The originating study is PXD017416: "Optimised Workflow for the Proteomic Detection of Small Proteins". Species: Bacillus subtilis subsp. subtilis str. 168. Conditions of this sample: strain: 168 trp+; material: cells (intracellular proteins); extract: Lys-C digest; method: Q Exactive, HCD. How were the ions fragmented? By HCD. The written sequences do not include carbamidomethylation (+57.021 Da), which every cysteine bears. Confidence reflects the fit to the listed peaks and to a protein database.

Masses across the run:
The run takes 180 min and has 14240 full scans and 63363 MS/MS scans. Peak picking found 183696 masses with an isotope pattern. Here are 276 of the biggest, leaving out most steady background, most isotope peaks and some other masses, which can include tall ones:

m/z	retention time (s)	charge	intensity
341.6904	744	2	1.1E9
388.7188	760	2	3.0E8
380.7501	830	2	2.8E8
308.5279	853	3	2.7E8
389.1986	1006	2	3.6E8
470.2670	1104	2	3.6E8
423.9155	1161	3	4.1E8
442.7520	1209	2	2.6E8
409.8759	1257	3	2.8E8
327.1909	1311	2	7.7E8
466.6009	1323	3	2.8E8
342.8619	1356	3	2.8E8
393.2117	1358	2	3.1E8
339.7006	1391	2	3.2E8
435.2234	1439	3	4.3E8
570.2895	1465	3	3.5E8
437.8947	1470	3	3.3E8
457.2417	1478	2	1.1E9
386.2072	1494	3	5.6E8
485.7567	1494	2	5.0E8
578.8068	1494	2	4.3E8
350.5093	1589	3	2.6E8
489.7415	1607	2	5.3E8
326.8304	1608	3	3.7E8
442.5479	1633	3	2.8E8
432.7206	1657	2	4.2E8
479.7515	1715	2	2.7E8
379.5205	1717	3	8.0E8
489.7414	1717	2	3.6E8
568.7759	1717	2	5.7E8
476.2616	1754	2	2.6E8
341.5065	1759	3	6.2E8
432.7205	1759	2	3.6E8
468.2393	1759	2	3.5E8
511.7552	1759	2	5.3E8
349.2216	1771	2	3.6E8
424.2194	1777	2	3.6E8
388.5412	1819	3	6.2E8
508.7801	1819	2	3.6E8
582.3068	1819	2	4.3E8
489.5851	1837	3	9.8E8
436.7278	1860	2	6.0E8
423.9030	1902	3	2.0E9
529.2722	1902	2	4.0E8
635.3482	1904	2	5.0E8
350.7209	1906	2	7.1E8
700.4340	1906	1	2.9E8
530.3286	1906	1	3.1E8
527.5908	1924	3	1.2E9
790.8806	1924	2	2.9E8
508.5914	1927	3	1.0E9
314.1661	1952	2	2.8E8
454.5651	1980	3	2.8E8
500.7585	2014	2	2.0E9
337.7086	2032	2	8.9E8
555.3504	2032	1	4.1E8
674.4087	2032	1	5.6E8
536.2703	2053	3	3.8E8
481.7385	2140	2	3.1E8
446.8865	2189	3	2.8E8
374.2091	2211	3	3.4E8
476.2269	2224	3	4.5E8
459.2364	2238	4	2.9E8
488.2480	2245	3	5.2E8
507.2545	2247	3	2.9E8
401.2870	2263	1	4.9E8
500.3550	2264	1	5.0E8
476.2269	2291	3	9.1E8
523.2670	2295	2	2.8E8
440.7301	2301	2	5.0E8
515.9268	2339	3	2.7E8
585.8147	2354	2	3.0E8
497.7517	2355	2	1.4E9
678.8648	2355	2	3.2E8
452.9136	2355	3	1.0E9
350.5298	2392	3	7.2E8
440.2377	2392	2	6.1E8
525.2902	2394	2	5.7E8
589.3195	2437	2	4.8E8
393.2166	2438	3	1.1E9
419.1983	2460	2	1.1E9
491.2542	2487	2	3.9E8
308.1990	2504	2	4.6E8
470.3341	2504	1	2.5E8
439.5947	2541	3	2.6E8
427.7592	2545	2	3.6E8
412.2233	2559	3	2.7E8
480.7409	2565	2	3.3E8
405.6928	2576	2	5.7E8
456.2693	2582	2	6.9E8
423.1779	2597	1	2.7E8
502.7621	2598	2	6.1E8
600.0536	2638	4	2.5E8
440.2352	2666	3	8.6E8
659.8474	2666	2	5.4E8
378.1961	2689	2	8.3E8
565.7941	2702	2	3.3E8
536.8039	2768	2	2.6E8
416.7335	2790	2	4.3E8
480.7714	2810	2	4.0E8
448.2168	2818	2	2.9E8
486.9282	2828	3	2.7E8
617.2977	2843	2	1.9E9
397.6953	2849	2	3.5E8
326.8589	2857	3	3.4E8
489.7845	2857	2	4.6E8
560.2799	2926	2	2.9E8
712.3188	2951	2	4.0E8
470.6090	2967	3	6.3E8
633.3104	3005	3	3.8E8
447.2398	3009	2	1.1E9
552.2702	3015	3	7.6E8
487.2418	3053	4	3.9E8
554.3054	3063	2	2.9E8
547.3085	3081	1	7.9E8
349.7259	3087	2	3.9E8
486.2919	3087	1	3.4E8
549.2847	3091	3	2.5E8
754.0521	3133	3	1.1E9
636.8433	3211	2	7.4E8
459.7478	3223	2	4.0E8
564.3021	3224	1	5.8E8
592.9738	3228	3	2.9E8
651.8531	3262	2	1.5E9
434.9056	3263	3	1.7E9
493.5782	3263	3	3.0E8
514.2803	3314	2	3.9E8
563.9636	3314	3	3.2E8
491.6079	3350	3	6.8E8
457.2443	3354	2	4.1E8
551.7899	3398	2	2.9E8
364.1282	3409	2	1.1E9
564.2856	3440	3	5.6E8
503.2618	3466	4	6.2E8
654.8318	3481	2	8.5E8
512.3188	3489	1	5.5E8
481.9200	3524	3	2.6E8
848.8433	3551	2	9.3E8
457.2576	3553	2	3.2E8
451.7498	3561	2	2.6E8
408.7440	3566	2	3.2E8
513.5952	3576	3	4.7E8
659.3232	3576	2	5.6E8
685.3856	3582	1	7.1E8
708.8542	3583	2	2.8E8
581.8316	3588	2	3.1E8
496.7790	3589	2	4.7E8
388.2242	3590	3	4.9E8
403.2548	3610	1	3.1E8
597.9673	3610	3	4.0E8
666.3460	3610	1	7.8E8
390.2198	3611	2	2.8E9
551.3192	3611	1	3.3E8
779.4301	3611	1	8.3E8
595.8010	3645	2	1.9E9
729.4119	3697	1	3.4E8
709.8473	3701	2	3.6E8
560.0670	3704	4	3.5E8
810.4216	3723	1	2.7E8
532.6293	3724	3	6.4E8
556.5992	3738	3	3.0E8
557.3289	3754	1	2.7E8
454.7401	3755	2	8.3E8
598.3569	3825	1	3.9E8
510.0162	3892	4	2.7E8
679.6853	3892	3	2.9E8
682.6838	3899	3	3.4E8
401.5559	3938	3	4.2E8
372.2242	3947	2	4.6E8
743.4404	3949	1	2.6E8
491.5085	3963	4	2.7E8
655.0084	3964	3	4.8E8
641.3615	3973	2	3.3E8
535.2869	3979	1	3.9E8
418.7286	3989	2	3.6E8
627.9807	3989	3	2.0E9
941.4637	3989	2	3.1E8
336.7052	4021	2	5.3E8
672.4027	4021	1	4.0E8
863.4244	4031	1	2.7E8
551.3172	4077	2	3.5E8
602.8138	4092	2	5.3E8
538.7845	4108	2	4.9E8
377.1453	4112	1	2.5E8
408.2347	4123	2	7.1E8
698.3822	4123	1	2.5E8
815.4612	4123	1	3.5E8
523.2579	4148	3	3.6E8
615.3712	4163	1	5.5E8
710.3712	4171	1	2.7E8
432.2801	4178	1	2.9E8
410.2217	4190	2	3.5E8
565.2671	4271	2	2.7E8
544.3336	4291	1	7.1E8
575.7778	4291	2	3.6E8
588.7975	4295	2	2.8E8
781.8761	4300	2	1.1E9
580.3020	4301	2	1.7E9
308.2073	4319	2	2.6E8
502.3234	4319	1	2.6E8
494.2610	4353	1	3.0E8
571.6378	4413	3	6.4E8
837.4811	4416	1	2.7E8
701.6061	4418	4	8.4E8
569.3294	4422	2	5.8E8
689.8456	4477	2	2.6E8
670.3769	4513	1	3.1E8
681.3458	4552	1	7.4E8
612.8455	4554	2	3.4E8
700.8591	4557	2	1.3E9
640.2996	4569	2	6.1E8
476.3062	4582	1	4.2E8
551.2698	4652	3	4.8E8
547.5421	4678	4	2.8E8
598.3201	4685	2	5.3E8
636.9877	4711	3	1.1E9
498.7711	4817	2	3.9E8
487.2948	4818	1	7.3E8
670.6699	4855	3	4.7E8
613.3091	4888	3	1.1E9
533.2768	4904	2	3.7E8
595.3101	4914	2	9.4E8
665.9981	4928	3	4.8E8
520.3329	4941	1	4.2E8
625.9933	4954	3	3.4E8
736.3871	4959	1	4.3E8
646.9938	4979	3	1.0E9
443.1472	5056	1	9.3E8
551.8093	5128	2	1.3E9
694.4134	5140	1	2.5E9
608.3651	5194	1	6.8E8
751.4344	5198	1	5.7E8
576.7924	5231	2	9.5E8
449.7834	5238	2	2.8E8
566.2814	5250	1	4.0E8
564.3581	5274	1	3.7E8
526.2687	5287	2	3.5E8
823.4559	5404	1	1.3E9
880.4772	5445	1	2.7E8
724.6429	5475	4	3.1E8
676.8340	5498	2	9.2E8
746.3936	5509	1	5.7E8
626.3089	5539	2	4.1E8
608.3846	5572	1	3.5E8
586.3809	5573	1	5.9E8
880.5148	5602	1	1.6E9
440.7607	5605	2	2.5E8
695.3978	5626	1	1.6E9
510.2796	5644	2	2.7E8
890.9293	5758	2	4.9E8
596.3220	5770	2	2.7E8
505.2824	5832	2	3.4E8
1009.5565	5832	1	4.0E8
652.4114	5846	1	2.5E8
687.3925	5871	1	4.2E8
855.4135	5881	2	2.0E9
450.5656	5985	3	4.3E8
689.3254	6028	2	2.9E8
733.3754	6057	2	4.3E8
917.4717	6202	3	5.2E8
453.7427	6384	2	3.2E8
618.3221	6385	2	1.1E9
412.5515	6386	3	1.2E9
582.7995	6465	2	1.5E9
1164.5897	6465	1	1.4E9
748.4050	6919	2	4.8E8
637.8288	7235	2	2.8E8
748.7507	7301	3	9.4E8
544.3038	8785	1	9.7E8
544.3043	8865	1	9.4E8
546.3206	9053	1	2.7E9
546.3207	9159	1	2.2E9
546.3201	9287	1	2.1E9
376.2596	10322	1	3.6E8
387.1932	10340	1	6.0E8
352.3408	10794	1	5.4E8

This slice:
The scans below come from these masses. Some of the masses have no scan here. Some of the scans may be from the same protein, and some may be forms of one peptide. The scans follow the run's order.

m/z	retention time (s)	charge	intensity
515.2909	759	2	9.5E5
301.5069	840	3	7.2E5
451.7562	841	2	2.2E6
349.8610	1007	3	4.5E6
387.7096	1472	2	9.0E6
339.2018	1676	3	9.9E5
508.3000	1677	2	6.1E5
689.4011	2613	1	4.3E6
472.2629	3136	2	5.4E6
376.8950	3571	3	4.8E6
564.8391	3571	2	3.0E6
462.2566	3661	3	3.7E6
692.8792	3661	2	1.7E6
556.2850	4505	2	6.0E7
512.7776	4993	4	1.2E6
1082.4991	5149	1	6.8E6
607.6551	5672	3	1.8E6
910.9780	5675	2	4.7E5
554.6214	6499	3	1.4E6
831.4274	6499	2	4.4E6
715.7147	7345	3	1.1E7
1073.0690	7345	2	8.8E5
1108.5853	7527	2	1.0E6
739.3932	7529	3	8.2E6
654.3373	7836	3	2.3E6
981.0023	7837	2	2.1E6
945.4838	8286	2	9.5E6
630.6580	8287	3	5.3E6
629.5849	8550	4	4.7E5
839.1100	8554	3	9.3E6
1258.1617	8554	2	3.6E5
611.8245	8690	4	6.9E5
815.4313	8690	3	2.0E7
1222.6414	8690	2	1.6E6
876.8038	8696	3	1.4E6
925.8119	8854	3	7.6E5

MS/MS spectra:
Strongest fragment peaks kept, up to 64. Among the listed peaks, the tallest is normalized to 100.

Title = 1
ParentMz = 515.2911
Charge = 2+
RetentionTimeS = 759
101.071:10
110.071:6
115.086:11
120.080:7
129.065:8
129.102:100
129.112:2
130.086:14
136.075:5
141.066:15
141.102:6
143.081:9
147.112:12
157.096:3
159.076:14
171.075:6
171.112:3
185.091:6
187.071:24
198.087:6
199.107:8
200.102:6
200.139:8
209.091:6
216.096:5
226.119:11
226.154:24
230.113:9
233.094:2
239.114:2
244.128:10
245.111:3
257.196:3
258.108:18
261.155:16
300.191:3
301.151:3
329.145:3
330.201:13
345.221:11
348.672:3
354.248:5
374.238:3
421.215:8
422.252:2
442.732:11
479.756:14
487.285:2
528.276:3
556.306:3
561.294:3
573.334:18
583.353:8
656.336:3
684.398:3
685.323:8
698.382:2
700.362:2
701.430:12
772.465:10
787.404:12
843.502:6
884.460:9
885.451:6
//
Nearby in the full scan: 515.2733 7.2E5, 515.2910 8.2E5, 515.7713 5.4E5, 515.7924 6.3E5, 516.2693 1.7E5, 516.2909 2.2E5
Peaks accounted for: {"y1-H2O": 129.10, "b2": 187.07, "b3": 258.11, "y5": 573.33, "y2": 261.16, "a2": 159.08, "y1-NH3": 130.09, "y6": 701.43, "y1": 147.11, "imm Q": 101.07, "y7": 772.47, "y2-NH3": 244.13, "a3": 230.11, "y8": 843.50, "y3": 374.24, "y5-NH3": 556.31, "b7": 656.34, "b6": 528.28, "b4": 329.15, "y6-NH3": 684.40, "a4": 301.15, "y8++": 422.25}
Best match: ADAAKAQLNK
Certainty: probable

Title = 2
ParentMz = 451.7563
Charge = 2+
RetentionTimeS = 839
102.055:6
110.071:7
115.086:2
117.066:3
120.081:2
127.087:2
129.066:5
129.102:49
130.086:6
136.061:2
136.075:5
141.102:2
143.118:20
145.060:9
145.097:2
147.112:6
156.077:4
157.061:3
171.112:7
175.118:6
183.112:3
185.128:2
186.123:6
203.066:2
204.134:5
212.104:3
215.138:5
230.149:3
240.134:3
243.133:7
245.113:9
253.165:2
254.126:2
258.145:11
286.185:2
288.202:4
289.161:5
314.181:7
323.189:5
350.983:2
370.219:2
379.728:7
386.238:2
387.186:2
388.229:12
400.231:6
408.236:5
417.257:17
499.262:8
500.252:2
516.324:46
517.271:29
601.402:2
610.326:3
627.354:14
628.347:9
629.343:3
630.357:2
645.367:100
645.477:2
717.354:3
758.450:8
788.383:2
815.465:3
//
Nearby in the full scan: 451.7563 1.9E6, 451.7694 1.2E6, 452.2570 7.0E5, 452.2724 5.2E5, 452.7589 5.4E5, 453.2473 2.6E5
Peaks accounted for: {"y5": 645.37, "y1-H2O": 129.10, "y4": 516.32, "internal GI-CO": 143.12, "y3": 417.26, "y5-H2O": 627.35, "b3": 258.15, "b2": 145.06, "y6": 758.45, "internal EVNR": 499.26, "y5-H2O++": 314.18, "internal GI": 171.11, "y6++": 379.73, "internal IE": 243.13, "y1": 147.11, "y3-NH3": 400.23, "imm E": 102.06, "y1-NH3": 130.09, "y7++": 408.24, "y5++": 323.19, "internal IE-CO": 215.14, "a2": 117.07, "b3-H2O": 240.13, "y7": 815.47, "a3": 230.15, "internal VNR": 370.22, "b4": 387.19, "y2-NH3": 286.19}
Best match: SGIEVNRK
Certainty: secure

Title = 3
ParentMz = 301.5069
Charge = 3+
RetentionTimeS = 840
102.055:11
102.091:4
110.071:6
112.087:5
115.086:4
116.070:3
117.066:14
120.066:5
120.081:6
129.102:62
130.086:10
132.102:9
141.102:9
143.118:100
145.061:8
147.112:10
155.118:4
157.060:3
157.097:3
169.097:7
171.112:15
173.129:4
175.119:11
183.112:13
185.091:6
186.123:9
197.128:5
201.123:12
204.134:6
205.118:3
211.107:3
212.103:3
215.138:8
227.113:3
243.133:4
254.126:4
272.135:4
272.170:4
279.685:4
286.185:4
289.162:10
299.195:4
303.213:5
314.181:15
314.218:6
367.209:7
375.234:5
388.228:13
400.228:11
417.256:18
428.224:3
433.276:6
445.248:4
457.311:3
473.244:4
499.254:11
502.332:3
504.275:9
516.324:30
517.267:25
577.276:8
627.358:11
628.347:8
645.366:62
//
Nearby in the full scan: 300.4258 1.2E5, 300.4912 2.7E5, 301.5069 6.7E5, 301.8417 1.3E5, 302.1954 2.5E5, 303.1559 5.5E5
The same neutral mass as scan 2, at another charge and at about the same time. Recurring here: scan 2's b2, y1, y3, y4 and y5.
Peaks accounted for: {"y5": 645.37, "y1-H2O": 129.10, "y4": 516.32, "y3": 417.26, "y5-H2O++": 314.18, "a2": 117.07, "y5-H2O": 627.36, "imm E": 102.06, "y3-NH3": 400.23, "y1-NH3": 130.09, "y1": 147.11, "b2": 145.06, "y2": 303.21, "imm R-NH3": 112.09, "y2-NH3": 286.19}
Best match: SGIEVNRK
Certainty: secure

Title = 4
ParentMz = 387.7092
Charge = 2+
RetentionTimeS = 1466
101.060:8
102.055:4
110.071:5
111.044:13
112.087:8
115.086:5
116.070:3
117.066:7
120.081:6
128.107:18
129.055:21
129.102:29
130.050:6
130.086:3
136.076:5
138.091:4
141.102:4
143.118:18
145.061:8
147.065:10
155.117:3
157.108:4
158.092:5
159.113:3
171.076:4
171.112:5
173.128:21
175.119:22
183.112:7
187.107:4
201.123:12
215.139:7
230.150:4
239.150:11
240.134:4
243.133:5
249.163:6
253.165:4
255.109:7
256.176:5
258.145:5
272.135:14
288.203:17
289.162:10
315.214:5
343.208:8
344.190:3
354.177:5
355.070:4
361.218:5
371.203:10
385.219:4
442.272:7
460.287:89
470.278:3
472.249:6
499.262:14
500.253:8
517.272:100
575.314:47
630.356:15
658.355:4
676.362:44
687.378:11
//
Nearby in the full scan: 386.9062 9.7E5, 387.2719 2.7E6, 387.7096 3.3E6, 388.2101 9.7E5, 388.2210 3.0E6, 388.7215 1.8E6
Peaks accounted for: {"y4": 517.27, "y1": 175.12, "y5": 630.36, "y2-NH3": 272.14, "y4-H2O": 499.26, "y6": 687.38, "y3-NH3": 371.20, "y2": 289.16, "imm R-NH3": 112.09, "b2": 145.06, "a2": 117.07, "y1-NH3": 158.09, "b3": 258.15, "imm E": 102.06, "b3-H2O": 240.13, "y1-H2O": 157.11, "a3": 230.15, "y6++": 344.19}
Best match: SGIEVNR
Certainty: uncertain
Other possibilities: SGLEVNR (uncertain)

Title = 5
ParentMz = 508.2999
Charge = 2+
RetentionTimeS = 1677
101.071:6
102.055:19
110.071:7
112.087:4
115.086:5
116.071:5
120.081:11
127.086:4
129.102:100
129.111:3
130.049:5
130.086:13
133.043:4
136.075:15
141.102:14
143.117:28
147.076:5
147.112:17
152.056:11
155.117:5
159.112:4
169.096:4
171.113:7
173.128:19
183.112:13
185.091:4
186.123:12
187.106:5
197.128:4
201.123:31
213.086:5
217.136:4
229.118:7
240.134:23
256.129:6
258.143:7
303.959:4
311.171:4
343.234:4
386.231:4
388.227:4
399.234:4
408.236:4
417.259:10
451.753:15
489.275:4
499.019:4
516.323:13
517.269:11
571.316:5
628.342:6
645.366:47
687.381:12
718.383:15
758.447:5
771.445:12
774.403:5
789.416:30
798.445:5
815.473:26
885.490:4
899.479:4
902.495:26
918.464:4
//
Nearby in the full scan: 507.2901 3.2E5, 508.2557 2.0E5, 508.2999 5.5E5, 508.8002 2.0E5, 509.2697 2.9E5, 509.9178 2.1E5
Compared with scan 3, this peptide measures about 113.09 Da heavier. The peaks in common include scan 3's y1, y3, y4 and y5. Shifted by that mass: scan 3's b2 to 258.14 (b3 here).
Peaks accounted for: {"y1-H2O": 129.10, "y5": 645.37, "b2": 201.12, "y7": 815.47, "y8": 902.50, "b3-H2O": 240.13, "imm E": 102.06, "a2": 173.13, "y1": 147.11, "y8++": 451.75, "y1-NH3": 130.09, "y4": 516.32, "b2-H2O": 183.11, "y3": 417.26, "b3": 258.14, "y5-NH3": 628.34, "y7-NH3": 798.45, "y6": 758.45, "y7-H2O++": 399.23, "y7++": 408.24, "imm R-NH3": 112.09, "imm R": 129.11}
Best match: LSGIEVNRK
Certainty: secure

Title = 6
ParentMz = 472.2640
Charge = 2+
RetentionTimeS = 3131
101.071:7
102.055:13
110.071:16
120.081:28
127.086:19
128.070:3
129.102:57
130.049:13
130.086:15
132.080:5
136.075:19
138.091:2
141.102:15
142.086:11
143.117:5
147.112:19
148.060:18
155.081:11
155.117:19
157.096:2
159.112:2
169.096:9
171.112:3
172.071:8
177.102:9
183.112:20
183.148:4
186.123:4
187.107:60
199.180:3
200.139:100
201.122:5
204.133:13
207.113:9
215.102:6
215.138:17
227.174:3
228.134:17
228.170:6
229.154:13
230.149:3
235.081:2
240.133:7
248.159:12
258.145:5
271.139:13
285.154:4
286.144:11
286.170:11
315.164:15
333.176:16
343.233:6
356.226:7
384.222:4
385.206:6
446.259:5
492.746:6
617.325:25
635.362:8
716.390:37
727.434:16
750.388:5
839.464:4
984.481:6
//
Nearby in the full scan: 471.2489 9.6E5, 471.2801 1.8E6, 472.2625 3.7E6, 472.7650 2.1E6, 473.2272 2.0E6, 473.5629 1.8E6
Peaks accounted for: {"a2": 200.14, "y2-NH3": 187.11, "y1-H2O": 129.10, "y7": 716.39, "y6": 617.33, "y1": 147.11, "b2": 228.13, "y3": 333.18, "y3-H2O": 315.16, "y1-NH3": 130.09, "internal VGN": 271.14, "y2": 204.13, "imm E": 102.06, "a4": 356.23, "y4": 446.26, "internal GNI": 285.15, "b4": 384.22, "y2-H2O": 186.12}
Best match: NIVGNIEGK
Certainty: secure

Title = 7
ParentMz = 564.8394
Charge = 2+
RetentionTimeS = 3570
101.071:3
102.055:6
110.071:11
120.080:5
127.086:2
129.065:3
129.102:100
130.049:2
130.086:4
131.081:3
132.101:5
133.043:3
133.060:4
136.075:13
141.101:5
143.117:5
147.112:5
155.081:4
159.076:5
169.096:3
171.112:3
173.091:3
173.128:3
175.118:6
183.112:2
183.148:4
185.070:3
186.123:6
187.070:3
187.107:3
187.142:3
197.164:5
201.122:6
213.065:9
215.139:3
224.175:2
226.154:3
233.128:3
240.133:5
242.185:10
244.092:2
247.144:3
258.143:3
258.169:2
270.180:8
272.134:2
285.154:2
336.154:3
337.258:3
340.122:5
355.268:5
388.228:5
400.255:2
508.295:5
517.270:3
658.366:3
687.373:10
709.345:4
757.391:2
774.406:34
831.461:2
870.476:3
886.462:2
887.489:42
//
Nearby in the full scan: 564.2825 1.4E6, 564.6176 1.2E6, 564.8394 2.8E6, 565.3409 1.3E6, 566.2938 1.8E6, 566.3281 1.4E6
Peaks accounted for: {"y8": 887.49, "y7": 774.41, "b2": 242.19, "y6": 687.37, "imm E": 102.06, "y1": 175.12, "internal LSG-H2O": 240.13, "y3": 388.23, "y9++": 508.30, "b3": 355.27, "internal LSG": 258.14, "y4": 517.27, "b3-H2O": 337.26, "b2-H2O": 224.18, "y2-NH3": 272.13}
Best match: LKLSGIEVNR
Certainty: secure

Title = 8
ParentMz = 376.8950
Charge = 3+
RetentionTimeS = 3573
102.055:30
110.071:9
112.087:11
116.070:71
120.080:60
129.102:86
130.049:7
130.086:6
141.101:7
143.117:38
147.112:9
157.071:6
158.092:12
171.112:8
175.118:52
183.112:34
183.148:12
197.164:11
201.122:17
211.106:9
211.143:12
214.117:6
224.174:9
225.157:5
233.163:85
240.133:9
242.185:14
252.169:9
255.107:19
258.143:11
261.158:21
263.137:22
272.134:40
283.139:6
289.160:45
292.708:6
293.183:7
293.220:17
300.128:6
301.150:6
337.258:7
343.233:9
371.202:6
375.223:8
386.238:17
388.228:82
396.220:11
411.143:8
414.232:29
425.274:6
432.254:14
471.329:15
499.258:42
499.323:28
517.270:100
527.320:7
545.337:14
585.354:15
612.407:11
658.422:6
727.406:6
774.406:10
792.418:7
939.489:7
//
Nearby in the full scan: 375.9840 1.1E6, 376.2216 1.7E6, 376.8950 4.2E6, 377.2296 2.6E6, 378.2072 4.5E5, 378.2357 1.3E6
The same neutral mass as scan 7, in a different charge state and at about the same time. Shared peaks include scan 7's b2, y1, y3, y4 and y7.
Peaks accounted for: {"y4": 517.27, "y3": 388.23, "y1": 175.12, "y2": 289.16, "y4-H2O": 499.26, "y2-NH3": 272.13, "imm E": 102.06, "b5": 499.32, "internal KLSG": 386.24, "a5": 471.33, "b2": 242.19, "y1-NH3": 158.09, "imm R-NH3": 112.09, "internal LSG": 258.14, "b6": 612.41, "y7": 774.41, "internal LSG-H2O": 240.13, "b2-H2O": 224.17, "b3-H2O": 337.26, "y3-NH3": 371.20, "b4-NH3": 425.27, "b2-NH3": 225.16}
Best match: LKLSGIEVNR
Certainty: secure

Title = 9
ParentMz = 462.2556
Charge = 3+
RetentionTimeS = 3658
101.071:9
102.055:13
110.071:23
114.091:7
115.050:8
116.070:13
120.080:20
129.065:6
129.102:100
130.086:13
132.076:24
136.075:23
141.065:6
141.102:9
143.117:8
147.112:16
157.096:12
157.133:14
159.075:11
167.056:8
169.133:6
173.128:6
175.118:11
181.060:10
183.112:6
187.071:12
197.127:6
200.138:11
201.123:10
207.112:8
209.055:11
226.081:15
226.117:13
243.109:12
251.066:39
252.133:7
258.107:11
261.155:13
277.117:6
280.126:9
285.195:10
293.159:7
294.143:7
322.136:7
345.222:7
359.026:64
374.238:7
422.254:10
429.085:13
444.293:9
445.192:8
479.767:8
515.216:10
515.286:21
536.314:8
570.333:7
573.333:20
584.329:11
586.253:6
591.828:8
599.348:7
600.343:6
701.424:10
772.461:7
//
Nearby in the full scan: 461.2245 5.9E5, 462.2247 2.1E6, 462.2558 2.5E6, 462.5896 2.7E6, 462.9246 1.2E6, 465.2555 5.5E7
Relative to scan 1, this peptide measures about 355.18 Da heavier. Shared peaks include that scan's y1, y2, y3, y5, y6, y7 and y8++.
Peaks accounted for: {"y1-H2O": 129.10, "y10++": 515.29, "y5": 573.33, "y1": 147.11, "b2-NH3": 226.08, "y1-NH3": 130.09, "y2": 261.16, "b2": 243.11, "y6": 701.42, "y8++": 422.25, "imm Q": 101.07, "y9++": 479.77, "y3": 374.24, "y7": 772.46}
Best match: NQLADAAKAQLNK
Certainty: secure

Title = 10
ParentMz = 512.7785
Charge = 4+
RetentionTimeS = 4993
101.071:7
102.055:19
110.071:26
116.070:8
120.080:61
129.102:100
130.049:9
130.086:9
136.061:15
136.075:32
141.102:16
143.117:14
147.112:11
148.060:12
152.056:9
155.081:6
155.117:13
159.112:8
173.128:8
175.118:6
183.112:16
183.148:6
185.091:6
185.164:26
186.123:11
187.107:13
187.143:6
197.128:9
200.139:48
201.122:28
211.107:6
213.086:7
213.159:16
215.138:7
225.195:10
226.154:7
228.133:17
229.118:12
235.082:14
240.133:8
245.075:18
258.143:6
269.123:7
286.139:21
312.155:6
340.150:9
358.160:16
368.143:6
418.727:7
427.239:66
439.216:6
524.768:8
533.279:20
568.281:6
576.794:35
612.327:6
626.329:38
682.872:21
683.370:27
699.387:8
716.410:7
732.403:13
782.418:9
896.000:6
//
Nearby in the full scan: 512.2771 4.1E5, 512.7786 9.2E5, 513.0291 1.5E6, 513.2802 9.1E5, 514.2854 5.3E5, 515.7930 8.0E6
Peaks accounted for: {"y8++": 427.24, "a2": 200.14, "y12++": 626.33, "y11++": 576.79, "y13++ iso1": 683.37, "imm H": 110.07, "y13++": 682.87, "y10++": 533.28, "imm E": 102.06, "b2": 228.13, "internal LED": 358.16, "y14++": 732.40, "b3-NH3": 340.15, "internal GVT-H2O": 240.13, "y7-NH3": 699.39, "y10-NH3++": 524.77, "y7": 716.41, "y8-NH3++": 418.73, "b2-NH3": 211.11, "y1": 175.12, "y11-NH3++": 568.28, "internal GVT": 258.14}
Best match: NLEDIVIVSPDHGGVTRAR
Certainty: secure

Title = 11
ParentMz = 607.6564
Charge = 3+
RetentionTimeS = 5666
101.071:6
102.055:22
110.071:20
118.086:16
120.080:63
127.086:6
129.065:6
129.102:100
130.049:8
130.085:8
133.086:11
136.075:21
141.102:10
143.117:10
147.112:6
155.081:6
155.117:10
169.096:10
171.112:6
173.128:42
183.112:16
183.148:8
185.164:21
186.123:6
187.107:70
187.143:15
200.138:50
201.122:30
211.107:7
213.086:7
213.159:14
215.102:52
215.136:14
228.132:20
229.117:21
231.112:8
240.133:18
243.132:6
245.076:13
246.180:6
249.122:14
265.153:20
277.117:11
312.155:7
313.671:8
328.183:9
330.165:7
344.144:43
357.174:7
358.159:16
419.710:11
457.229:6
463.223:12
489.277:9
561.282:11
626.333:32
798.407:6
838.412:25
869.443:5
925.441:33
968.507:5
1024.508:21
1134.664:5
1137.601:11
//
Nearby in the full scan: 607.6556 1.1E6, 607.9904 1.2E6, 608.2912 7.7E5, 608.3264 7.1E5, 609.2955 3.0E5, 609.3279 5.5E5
Compared with scan 10, the neutral mass is about 227.14 Da lighter. Recurring here: scan 10's b2. Moved by the same mass, divided by the ion's charge: that scan's y7 to 489.28 (y5 here), y8++ to 313.67 (y6++ here), y10++ to 419.71 (y8++ here), y11++ to 463.22 (y9++ here).
Peaks accounted for: {"a2": 200.14, "y9": 925.44, "y6": 626.33, "y8": 838.41, "imm E": 102.06, "y10": 1024.51, "b2": 228.13, "imm H": 110.07, "internal LED": 358.16, "y9++": 463.22, "y11": 1137.60, "y8++": 419.71, "internal DIV": 328.18, "y5": 489.28, "y6++": 313.67, "b2-NH3": 211.11, "b3": 357.17, "internal EDIV": 457.23}
Best match: NLEDIVIVSPDHGGVTR
Certainty: secure

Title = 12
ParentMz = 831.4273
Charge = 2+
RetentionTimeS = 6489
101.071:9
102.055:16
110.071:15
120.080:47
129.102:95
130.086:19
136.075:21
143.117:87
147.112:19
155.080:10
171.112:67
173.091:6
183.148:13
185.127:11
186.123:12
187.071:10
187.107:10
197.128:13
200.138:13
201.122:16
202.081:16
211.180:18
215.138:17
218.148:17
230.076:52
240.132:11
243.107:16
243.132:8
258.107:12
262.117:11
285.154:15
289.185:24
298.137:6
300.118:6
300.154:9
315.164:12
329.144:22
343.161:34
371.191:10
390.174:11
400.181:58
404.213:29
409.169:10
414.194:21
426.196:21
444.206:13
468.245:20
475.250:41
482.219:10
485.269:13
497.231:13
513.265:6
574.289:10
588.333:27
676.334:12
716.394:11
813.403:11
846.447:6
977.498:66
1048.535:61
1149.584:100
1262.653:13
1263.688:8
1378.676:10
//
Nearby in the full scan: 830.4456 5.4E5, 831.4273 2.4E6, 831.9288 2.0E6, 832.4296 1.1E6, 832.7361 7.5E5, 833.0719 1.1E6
Peaks accounted for: {"y11": 1149.58, "y1-H2O": 129.10, "a2": 143.12, "b2": 171.11, "y9": 977.50, "y10": 1048.54, "b4": 400.18, "internal ND": 230.08, "imm F": 120.08, "y5": 475.25, "internal NDL": 343.16, "y4": 404.21, "y6": 588.33, "y3": 289.19, "internal VND": 329.14, "y1-NH3": 130.09, "y1": 147.11, "internal LT": 215.14, "y2": 218.15, "internal ND-CO": 202.08, "internal NQ": 243.11, "y2-NH3": 201.12, "b3": 285.15, "a5": 485.27, "y2-H2O": 200.14, "internal NDLT": 444.21, "internal LT-H2O": 197.13, "internal ADA": 258.11, "internal FNQ": 390.17, "y7": 716.39, "internal LA": 185.13, "y8-NH3": 813.40, "internal FN": 262.12, "internal TA-H2O": 155.08, "internal AD": 187.07, "internal LADA": 371.19, "internal LAD": 300.15, "imm Q": 101.07, "internal TA": 173.09, "b5": 513.27}
Best match: AVNDLTAFNQLADAAK
Certainty: secure

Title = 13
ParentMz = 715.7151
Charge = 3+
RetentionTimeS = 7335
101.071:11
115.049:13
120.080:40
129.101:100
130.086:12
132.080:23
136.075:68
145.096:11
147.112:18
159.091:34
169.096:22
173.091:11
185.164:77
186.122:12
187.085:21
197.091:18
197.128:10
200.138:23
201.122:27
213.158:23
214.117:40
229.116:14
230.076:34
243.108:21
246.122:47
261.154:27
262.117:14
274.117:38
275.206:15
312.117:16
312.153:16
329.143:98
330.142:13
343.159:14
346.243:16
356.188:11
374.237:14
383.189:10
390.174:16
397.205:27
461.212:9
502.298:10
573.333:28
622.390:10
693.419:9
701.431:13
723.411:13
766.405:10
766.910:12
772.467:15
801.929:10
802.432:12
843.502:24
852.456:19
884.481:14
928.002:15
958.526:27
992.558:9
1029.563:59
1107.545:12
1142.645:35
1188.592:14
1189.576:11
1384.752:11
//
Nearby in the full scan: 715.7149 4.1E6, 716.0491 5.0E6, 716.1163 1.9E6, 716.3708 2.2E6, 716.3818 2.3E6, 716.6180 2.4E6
Relative to scan 9, the neutral mass is about 760.38 Da heavier. The peaks in common include scan 9's y1, y2, y3, y5, y6 and y7.
Peaks accounted for: {"y1-H2O": 129.10, "b3": 329.14, "y10": 1029.56, "b2": 214.12, "imm F": 120.08, "y11": 1142.65, "y5": 573.33, "y9": 958.53, "y2": 261.15, "y8": 843.50, "y16++": 852.46, "b2-NH3": 197.09, "y1": 147.11, "internal FNQ": 390.17, "b3-NH3": 312.12, "y7": 772.47, "y3": 374.24, "internal NDL": 343.16, "y6": 701.43, "y1-NH3": 130.09, "y14++ iso1": 766.91, "a2": 186.12, "y15++ iso1": 802.43, "y13": 1384.75, "internal NQL": 356.19, "imm Q": 101.07, "y4": 502.30, "y14++": 766.41, "y15++": 801.93, "internal AFNQ": 461.21}
Best match: VNDLTAFNQLADAAKAQLNK
Certainty: secure

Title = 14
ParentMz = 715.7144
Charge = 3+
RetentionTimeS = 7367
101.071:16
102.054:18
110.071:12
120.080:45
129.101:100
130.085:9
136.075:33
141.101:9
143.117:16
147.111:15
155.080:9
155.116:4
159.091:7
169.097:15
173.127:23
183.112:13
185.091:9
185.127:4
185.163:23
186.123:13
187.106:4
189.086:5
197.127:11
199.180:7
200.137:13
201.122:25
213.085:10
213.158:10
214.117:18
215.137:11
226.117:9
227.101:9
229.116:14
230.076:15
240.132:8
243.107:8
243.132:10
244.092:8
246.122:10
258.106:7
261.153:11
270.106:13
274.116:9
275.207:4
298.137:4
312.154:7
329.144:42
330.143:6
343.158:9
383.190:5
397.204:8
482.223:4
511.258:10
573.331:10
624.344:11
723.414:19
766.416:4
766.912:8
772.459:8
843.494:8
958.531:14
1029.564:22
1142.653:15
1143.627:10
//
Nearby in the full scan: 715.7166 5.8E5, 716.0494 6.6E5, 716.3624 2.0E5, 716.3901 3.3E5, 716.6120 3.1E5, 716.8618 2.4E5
The same precursor as scan 13. The peaks in common include scan 13's y2, y5, y7, y8, y9, y10, y11 and y14++.
Peaks accounted for: {"y1-H2O": 129.10, "imm F": 120.08, "b3": 329.14, "y10": 1029.56, "b2": 214.12, "imm Q": 101.07, "y11": 1142.65, "y1": 147.11, "y9": 958.53, "a2": 186.12, "y2": 261.15, "y5": 573.33, "y1-NH3": 130.09, "internal NDL": 343.16, "y14++ iso1": 766.91, "y8": 843.49, "y7": 772.46, "internal ADA": 258.11, "y14++": 766.42}
Best match: VNDLTAFNQLADAAKAQLNK
Certainty: secure

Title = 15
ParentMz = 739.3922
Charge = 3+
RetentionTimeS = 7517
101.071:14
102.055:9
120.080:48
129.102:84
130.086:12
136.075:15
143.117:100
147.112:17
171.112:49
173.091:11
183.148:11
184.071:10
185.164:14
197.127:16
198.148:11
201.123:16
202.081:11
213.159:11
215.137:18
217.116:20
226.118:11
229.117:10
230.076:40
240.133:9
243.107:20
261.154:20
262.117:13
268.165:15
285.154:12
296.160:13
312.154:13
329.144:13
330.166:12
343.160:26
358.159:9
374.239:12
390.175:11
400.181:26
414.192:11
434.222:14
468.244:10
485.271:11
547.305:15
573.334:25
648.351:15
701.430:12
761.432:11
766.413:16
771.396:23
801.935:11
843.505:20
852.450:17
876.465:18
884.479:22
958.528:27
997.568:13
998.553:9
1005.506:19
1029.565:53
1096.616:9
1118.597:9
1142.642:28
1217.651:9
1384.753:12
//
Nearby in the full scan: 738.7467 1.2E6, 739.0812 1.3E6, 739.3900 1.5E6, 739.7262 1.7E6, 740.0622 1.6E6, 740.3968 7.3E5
Against scan 13, this peptide measures about 71.03 Da heavier. Recurring here: scan 13's y8, y9, y10, y11, y13, y14++, y15++ and y16++. Shifted by that mass: scan 13's b2 to 285.15 (b3 here), b3 to 400.18 (b4 here).
Peaks accounted for: {"a2": 143.12, "y1-H2O": 129.10, "y10": 1029.57, "b2": 171.11, "imm F": 120.08, "internal ND": 230.08, "y11": 1142.64, "y9": 958.53, "internal NDL": 343.16, "b4": 400.18, "y5": 573.33, "y2": 261.15, "y8": 843.51, "internal NQ": 243.11, "internal LT": 215.14, "y1": 147.11, "y16++": 852.45, "y14++": 766.41, "internal DL-CO": 201.12, "internal LT-H2O": 197.13, "imm Q": 101.07, "internal VND": 329.14, "internal DLT-H2O": 312.15, "internal FN": 262.12, "y6": 701.43, "y3": 374.24, "internal DLT": 330.17, "b3": 285.15, "y1-NH3": 130.09, "y13": 1384.75, "internal FNQ": 390.18, "internal ND-CO": 202.08, "y4-NH3": 485.27, "internal TA": 173.09, "y15++": 801.94, "internal DL": 229.12}
Best match: AVNDLTAFNQLADAAKAQLNK
Certainty: secure

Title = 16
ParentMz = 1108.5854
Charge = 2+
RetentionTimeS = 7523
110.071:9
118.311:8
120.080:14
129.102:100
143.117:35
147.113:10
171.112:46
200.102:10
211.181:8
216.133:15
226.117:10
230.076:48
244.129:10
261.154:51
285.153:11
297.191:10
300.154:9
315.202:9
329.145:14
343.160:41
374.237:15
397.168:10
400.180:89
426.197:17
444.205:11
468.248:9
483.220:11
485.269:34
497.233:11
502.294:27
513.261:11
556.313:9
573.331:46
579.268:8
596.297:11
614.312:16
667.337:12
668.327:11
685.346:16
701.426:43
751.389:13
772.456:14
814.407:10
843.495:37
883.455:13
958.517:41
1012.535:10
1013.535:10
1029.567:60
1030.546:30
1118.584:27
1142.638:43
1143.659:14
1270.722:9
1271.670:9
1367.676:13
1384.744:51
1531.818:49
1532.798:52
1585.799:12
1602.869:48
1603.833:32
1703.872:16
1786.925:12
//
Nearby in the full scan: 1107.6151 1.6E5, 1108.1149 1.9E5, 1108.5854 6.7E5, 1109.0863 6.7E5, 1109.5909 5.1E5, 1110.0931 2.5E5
The same neutral mass as scan 15, in a different charge state and at about the same time. Shared peaks include scan 15's y3, y5, y6, y8, y9, y10, y11 and y13.
Peaks accounted for: {"y1-H2O": 129.10, "b4": 400.18, "y10": 1029.57, "y2": 261.15, "y13": 1384.74, "y14": 1531.82, "internal ND": 230.08, "y15": 1602.87, "y5": 573.33, "b2": 171.11, "y6": 701.43, "y11": 1142.64, "internal NDL": 343.16, "y9": 958.52, "y8": 843.50, "a2": 143.12, "y4-NH3": 485.27, "y4": 502.29, "b6": 614.31, "y16": 1703.87, "b7": 685.35, "y3": 374.24, "imm F": 120.08, "y7": 772.46, "internal VND": 329.15, "b7-H2O": 667.34, "y15-NH3": 1585.80, "b6-H2O": 596.30, "b7-NH3": 668.33, "b5": 513.26, "internal NDLT": 444.21, "b3": 285.15, "y10-NH3 iso1": 1013.54, "internal AQ": 200.10, "b8-H2O": 814.41, "y10-NH3": 1012.54, "y2-NH3": 244.13, "y1": 147.11, "y12": 1270.72, "internal LAD": 300.15, "y5-NH3": 556.31}
Best match: AVNDLTAFNQLADAAKAQLNK
Certainty: secure

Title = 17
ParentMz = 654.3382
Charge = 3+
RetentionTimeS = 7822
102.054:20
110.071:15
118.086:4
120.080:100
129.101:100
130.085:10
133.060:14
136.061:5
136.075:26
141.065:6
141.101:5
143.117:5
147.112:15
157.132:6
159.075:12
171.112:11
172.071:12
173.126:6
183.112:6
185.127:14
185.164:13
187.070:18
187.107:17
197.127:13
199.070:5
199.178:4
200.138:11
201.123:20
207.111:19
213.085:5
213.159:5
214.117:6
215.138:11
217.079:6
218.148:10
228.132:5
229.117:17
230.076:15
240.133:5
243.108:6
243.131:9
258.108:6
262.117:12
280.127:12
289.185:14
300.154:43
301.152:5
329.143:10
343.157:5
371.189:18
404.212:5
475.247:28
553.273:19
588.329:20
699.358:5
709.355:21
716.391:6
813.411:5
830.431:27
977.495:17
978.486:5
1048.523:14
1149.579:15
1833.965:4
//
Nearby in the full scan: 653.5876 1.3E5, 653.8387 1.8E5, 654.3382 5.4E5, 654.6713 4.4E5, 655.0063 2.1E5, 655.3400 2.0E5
Against scan 12, this peptide measures about 299.15 Da heavier. Recurring here: scan 12's y3, y4, y5, y6, y7, y9, y10 and y11.
Peaks accounted for: {"imm F": 120.08, "y1-H2O": 129.10, "b3": 300.15, "y5": 475.25, "y8": 830.43, "y2-NH3": 201.12, "y6": 588.33, "b4": 371.19, "b2": 187.07, "y9": 977.50, "internal DL": 229.12, "y1": 147.11, "internal ND": 230.08, "y11": 1149.58, "y10": 1048.52, "y3": 289.19, "internal LA": 185.13, "internal LT-H2O": 197.13, "a2": 159.08, "internal FN": 262.12, "internal LT": 215.14, "y2-H2O": 200.14, "internal AV": 171.11, "y1-NH3": 130.09, "internal VND": 329.14, "y2": 218.15, "y7": 716.39, "internal ADA": 258.11, "internal VN": 214.12, "internal NQ": 243.11, "internal LA-CO": 157.13, "internal AV-CO": 143.12, "y7-NH3": 699.36, "y8-NH3": 813.41, "y4": 404.21, "internal NDL": 343.16}
Best match: ADLAVNDLTAFNQLADAAK
Certainty: secure

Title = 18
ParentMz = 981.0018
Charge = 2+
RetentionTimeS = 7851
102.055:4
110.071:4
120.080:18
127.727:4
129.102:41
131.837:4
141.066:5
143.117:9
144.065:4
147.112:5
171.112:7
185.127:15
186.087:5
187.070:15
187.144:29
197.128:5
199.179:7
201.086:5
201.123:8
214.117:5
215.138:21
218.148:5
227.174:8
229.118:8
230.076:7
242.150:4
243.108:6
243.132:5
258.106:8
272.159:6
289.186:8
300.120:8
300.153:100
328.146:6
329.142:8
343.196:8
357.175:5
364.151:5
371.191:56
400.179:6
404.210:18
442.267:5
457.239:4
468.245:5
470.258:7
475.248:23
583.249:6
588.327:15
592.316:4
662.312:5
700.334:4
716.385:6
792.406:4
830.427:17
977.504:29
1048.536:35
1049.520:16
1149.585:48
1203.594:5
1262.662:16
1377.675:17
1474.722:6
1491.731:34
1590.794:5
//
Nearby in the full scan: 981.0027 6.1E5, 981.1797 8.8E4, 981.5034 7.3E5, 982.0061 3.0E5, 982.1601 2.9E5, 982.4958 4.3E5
The same neutral mass as scan 17, in a different charge state and at about the same time. Shared peaks include that scan's y4, y5, y6, y7, y8, y9, y10 and y11.
Peaks accounted for: {"b3": 300.15, "b4": 371.19, "y11": 1149.59, "y1-H2O": 129.10, "y10": 1048.54, "y14": 1491.73, "internal LT-CO": 187.14, "y9": 977.50, "y5": 475.25, "internal LT": 215.14, "imm F": 120.08, "y4": 404.21, "y13": 1377.68, "y8": 830.43, "y12": 1262.66, "y6": 588.33, "b2": 187.07, "internal LA": 185.13, "internal AV-CO": 143.12, "y2-NH3": 201.12, "internal DL": 229.12, "internal ADA": 258.11, "internal VND": 329.14, "a4": 343.20, "y3": 289.19, "internal ND": 230.08, "b5": 470.26, "internal AV": 171.11, "a3": 272.16, "internal NQ": 243.11, "internal AVND": 400.18, "y14-NH3": 1474.72, "y7": 716.39, "y1": 147.11, "y15": 1590.79, "y2": 218.15, "internal LT-H2O": 197.13, "internal VN": 214.12, "y5-H2O": 457.24, "internal QL": 242.15}
Best match: ADLAVNDLTAFNQLADAAK
Certainty: secure

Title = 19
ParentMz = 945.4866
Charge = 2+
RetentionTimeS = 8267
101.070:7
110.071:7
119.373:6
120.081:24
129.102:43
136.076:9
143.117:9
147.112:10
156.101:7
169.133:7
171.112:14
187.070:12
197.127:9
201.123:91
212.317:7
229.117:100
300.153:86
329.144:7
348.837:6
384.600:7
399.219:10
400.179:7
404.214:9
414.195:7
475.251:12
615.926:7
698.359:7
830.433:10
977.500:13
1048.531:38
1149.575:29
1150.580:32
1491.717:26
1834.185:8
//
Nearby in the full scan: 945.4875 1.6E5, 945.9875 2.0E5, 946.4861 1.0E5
Compared with scan 18, this peptide measures about 71.03 Da lighter. The peaks in common include scan 18's y1, y4, y5, y8, y9, y10, y11 and y14. Shifted by that mass: that scan's b3 to 229.12 (b2 here), b4 to 300.15 (b3 here), b5 to 399.22 (b4 here).
Peaks accounted for: {"b2": 229.12, "a2": 201.12, "b3": 300.15, "y1-H2O": 129.10, "y10": 1048.53, "y11 iso1": 1150.58, "y11": 1149.58, "y14": 1491.72, "imm F": 120.08, "internal AV": 171.11, "y9": 977.50, "y5": 475.25, "internal AD": 187.07, "y1": 147.11, "b4": 399.22, "y8": 830.43, "y4": 404.21, "internal AV-CO": 143.12, "internal VND": 329.14, "imm Q": 101.07, "internal AVND": 400.18}
Best match: DLAVNDLTAFNQLADAAK
Certainty: secure

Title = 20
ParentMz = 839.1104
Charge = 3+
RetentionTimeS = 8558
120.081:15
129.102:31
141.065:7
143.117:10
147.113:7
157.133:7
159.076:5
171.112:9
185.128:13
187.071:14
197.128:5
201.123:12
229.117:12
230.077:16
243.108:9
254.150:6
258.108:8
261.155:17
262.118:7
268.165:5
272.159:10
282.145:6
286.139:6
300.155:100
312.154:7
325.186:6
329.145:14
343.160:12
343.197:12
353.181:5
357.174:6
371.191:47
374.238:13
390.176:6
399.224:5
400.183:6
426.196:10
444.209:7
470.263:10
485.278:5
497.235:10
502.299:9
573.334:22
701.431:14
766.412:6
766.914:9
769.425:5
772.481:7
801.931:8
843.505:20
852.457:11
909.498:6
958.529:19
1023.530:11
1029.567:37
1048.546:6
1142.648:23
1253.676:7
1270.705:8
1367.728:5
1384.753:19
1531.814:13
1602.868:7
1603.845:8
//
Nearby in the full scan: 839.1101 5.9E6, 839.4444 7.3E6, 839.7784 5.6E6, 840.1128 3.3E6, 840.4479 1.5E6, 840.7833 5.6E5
Compared with scan 16, this peptide measures about 299.15 Da heavier. Recurring here: scan 16's y8, y9, y10, y11, y12, y13, y14 and y15. Shifted by that mass: scan 16's b2 to 470.26 (b5 here).
Peaks accounted for: {"b3": 300.16, "b4": 371.19, "y10": 1029.57, "y1-H2O": 129.10, "y11": 1142.65, "y5": 573.33, "y8": 843.51, "y13": 1384.75, "y9": 958.53, "y2": 261.16, "internal ND": 230.08, "imm F": 120.08, "b2": 187.07, "internal VND": 329.15, "y6": 701.43, "y3": 374.24, "y14": 1531.81, "internal LA": 185.13, "internal DL-CO": 201.12, "internal NDL": 343.16, "a4": 343.20, "internal DL": 229.12, "y19++": 1023.53, "y16++": 852.46, "internal AV-CO": 143.12, "a3": 272.16, "b5": 470.26, "internal AV": 171.11, "y4": 502.30, "internal NQ": 243.11, "y14++ iso1": 766.91, "y12": 1270.71, "internal ADA": 258.11, "y15++": 801.93, "y15": 1602.87, "internal NDLT": 444.21, "internal LA-CO": 157.13, "y12-NH3": 1253.68, "y1": 147.11, "internal FN": 262.12, "y14++": 766.41, "internal AVND": 400.18, "internal FNQ": 390.18, "b3-H2O": 282.15, "a2": 159.08, "internal DLAV": 399.22, "y13-NH3": 1367.73, "b4-H2O": 353.18}
Best match: ADLAVNDLTAFNQLADAAKAQLNK
Certainty: secure

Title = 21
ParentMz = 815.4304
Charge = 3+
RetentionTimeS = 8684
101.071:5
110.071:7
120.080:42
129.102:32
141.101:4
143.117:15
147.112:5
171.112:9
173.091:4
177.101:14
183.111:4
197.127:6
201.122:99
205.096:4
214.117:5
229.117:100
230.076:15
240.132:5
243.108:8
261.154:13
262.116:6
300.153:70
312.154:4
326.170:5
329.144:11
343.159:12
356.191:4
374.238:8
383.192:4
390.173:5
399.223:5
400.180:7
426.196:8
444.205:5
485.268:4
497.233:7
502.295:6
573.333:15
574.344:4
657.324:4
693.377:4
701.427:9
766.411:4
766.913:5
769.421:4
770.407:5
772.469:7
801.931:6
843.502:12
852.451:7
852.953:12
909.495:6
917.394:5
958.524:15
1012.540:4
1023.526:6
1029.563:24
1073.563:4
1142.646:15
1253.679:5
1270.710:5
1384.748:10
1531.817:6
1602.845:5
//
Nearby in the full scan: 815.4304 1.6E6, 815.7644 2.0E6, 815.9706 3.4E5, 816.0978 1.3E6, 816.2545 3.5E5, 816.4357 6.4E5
Relative to scan 20, the neutral mass is about 71.04 Da lighter. The peaks in common include scan 20's y12, y13, y14, y14++, y15, y15++, y16++ and y19++. Moved by the same mass: that scan's b3 to 229.12 (b2 here), b4 to 300.15 (b3 here), b5 to 399.22 (b4 here).
Peaks accounted for: {"b2": 229.12, "a2": 201.12, "b3": 300.15, "imm F": 120.08, "y1-H2O": 129.10, "y10": 1029.56, "internal AV-CO": 143.12, "y5": 573.33, "y9": 958.52, "y11": 1142.65, "internal ND": 230.08, "y2": 261.15, "internal NDL": 343.16, "y16++ iso1": 852.95, "y8": 843.50, "internal VND": 329.14, "y13": 1384.75, "internal AV": 171.11, "y6": 701.43, "internal NQ": 243.11, "y3": 374.24, "y7": 772.47, "internal AVND": 400.18, "y16++": 852.45, "y19++": 1023.53, "y15++": 801.93, "y14": 1531.82, "internal FN": 262.12, "y4": 502.30, "b4": 399.22, "internal NDLT": 444.21, "y12-NH3": 1253.68, "y14++ iso1": 766.91, "imm Q": 101.07, "y1": 147.11, "y12": 1270.71, "y15": 1602.85, "internal FNQ": 390.17, "internal VN": 214.12, "y4-NH3": 485.27, "y10-NH3": 1012.54, "y14++": 766.41, "internal TA": 173.09, "internal NQL": 356.19}
Best match: DLAVNDLTAFNQLADAAKAQLNK
Certainty: secure

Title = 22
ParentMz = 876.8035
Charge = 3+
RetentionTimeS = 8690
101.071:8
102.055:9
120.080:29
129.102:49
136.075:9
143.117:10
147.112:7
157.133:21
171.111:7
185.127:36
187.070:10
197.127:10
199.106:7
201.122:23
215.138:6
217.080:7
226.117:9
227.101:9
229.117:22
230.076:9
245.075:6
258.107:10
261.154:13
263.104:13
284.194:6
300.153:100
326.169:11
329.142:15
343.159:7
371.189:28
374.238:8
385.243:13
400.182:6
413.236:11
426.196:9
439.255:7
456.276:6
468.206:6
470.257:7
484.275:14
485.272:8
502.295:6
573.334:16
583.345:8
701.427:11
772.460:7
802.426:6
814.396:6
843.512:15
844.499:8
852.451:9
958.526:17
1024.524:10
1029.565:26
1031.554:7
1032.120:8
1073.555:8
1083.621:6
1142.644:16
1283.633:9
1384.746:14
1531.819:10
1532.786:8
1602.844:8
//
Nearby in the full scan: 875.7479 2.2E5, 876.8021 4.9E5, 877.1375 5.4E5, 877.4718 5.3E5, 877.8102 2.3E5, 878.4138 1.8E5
Compared with scan 20, the neutral mass is about 113.08 Da heavier. Recurring here: that scan's y6, y9, y10, y11, y13, y14, y15 and y16++. Shifted by that mass: that scan's b2 to 300.15 (b3 here), b3 to 413.24 (b4 here), b4 to 484.28 (b5 here), b5 to 583.35 (b6 here).
Peaks accounted for: {"b3": 300.15, "y1-H2O": 129.10, "b2": 185.13, "imm F": 120.08, "internal ADLA": 371.19, "y10": 1029.57, "internal DL-CO": 201.12, "internal DL": 229.12, "a2": 157.13, "y9": 958.53, "y11": 1142.64, "y5": 573.33, "internal VND": 329.14, "y13": 1384.75, "b5": 484.28, "a4": 385.24, "y2": 261.15, "b4": 413.24, "y6": 701.43, "y14": 1531.82, "internal ADA": 258.11, "internal AV-CO": 143.12, "internal AD": 187.07, "internal LT-H2O": 197.13, "y16++": 852.45, "internal ND": 230.08, "y15": 1602.84, "y3": 374.24, "b6": 583.35, "y4-NH3": 485.27, "imm Q": 101.07, "internal NDL": 343.16, "internal AV": 171.11, "y7": 772.46, "y1": 147.11, "a5": 456.28, "internal LT": 215.14, "y4": 502.30, "internal LAV": 284.19, "internal AVND": 400.18}
Best match: LADLAVNDLTAFNQLADAAKAQLNK
Certainty: secure

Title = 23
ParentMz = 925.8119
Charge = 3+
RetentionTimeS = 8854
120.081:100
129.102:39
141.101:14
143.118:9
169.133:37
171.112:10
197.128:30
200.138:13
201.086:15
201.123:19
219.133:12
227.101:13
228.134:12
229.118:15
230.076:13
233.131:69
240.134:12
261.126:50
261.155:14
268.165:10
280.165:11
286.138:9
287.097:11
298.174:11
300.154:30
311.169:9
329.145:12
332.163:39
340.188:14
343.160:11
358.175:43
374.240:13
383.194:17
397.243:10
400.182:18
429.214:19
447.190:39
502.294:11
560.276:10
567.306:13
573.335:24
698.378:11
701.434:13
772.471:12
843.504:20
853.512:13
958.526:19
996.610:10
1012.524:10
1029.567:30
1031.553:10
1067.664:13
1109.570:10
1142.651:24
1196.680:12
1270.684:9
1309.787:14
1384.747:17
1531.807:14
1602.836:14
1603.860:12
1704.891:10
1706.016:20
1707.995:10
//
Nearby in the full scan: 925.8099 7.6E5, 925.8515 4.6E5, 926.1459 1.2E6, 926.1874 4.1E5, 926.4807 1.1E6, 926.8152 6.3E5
Against scan 22, the neutral mass is about 147.03 Da heavier. Shared peaks include that scan's y6, y7, y9, y10, y11, y13, y14 and y15. Moved by the same mass: scan 22's b3 to 447.19 (b4 here).
Peaks accounted for: {"imm F": 120.08, "a2": 233.13, "b2": 261.13, "y1-H2O": 129.10, "b3": 332.16, "b4": 447.19, "b2-CH4SO": 197.13, "y10": 1029.57, "internal LAD": 300.15, "y5": 573.34, "y11": 1142.65, "y8": 843.50, "y9": 958.53, "internal DL-CO": 201.12, "internal AVND": 400.18, "b4-CH4SO": 383.19, "y13": 1384.75, "internal DL": 229.12, "y15": 1602.84, "y14": 1531.81, "y2": 261.16, "internal ND": 230.08, "y3": 374.24, "y6": 701.43, "internal AK": 200.14, "y7": 772.47, "internal VND": 329.15, "internal LN": 228.13, "internal NDL": 343.16, "y4": 502.29, "b3-CH4SO": 268.17, "b5": 560.28, "internal AV": 171.11, "y10-NH3": 1012.52, "internal AV-CO": 143.12}
Best match: M(+15.99)LADLAVNDLTAFNQLADAAKAQLNK
Certainty: secure

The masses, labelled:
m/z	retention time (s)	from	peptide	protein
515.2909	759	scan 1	ADAAKAQLNK	rplT
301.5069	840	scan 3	SGIEVNRK	rplT
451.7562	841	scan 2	SGIEVNRK	rplT
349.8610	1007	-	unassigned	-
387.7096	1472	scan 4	SGIEVNR (I or L uncertain)	rplT (or a close relative)
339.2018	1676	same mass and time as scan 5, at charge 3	LSGIEVNRK	rplT
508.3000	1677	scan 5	LSGIEVNRK	rplT
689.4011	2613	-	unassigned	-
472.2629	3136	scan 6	NIVGNIEGK	prs
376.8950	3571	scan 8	LKLSGIEVNR	rplT
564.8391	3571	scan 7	LKLSGIEVNR	rplT
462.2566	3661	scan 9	NQLADAAKAQLNK	rplT
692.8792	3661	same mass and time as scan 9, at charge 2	NQLADAAKAQLNK	rplT
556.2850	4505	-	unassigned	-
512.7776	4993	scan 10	NLEDIVIVSPDHGGVTRAR	prs
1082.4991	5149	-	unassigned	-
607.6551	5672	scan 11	NLEDIVIVSPDHGGVTR	prs
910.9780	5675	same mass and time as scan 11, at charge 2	NLEDIVIVSPDHGGVTR	prs
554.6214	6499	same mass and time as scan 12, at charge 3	AVNDLTAFNQLADAAK	rplT
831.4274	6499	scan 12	AVNDLTAFNQLADAAK	rplT
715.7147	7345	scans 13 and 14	VNDLTAFNQLADAAKAQLNK	rplT
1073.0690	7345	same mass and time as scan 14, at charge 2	VNDLTAFNQLADAAKAQLNK	rplT
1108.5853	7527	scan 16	AVNDLTAFNQLADAAKAQLNK	rplT
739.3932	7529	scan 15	AVNDLTAFNQLADAAKAQLNK	rplT
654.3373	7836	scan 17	ADLAVNDLTAFNQLADAAK	rplT
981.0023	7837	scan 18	ADLAVNDLTAFNQLADAAK	rplT
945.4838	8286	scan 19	DLAVNDLTAFNQLADAAK	rplT
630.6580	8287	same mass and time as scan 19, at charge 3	DLAVNDLTAFNQLADAAK	rplT
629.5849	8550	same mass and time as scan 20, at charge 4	ADLAVNDLTAFNQLADAAKAQLNK	rplT
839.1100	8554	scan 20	ADLAVNDLTAFNQLADAAKAQLNK	rplT
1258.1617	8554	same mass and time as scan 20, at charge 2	ADLAVNDLTAFNQLADAAKAQLNK	rplT
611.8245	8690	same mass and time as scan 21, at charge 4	DLAVNDLTAFNQLADAAKAQLNK	rplT
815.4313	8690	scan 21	DLAVNDLTAFNQLADAAKAQLNK	rplT
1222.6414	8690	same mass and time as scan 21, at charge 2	DLAVNDLTAFNQLADAAKAQLNK	rplT
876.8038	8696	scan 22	LADLAVNDLTAFNQLADAAKAQLNK	rplT
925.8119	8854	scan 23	M(+15.99)LADLAVNDLTAFNQLADAAKAQLNK	rplT

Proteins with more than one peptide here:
- Scans 1, 2, 3, 4, 5, 7, 8, 9, 12, 13, 14, 15, 16, 17, 18, 19, 20, 21, 22 and 23: 15 peptides of Large ribosomal subunit protein bL20 (rplT, P55873). These scans cover residues 83-119 of its 119 residues. 1 of the peptides could also come from a close relative.
- Scans 6, 10 and 11: 3 peptides of Ribose-phosphate pyrophosphokinase (prs, P14193). These scans cover residues 165-183 and 210-218 of its 317 residues.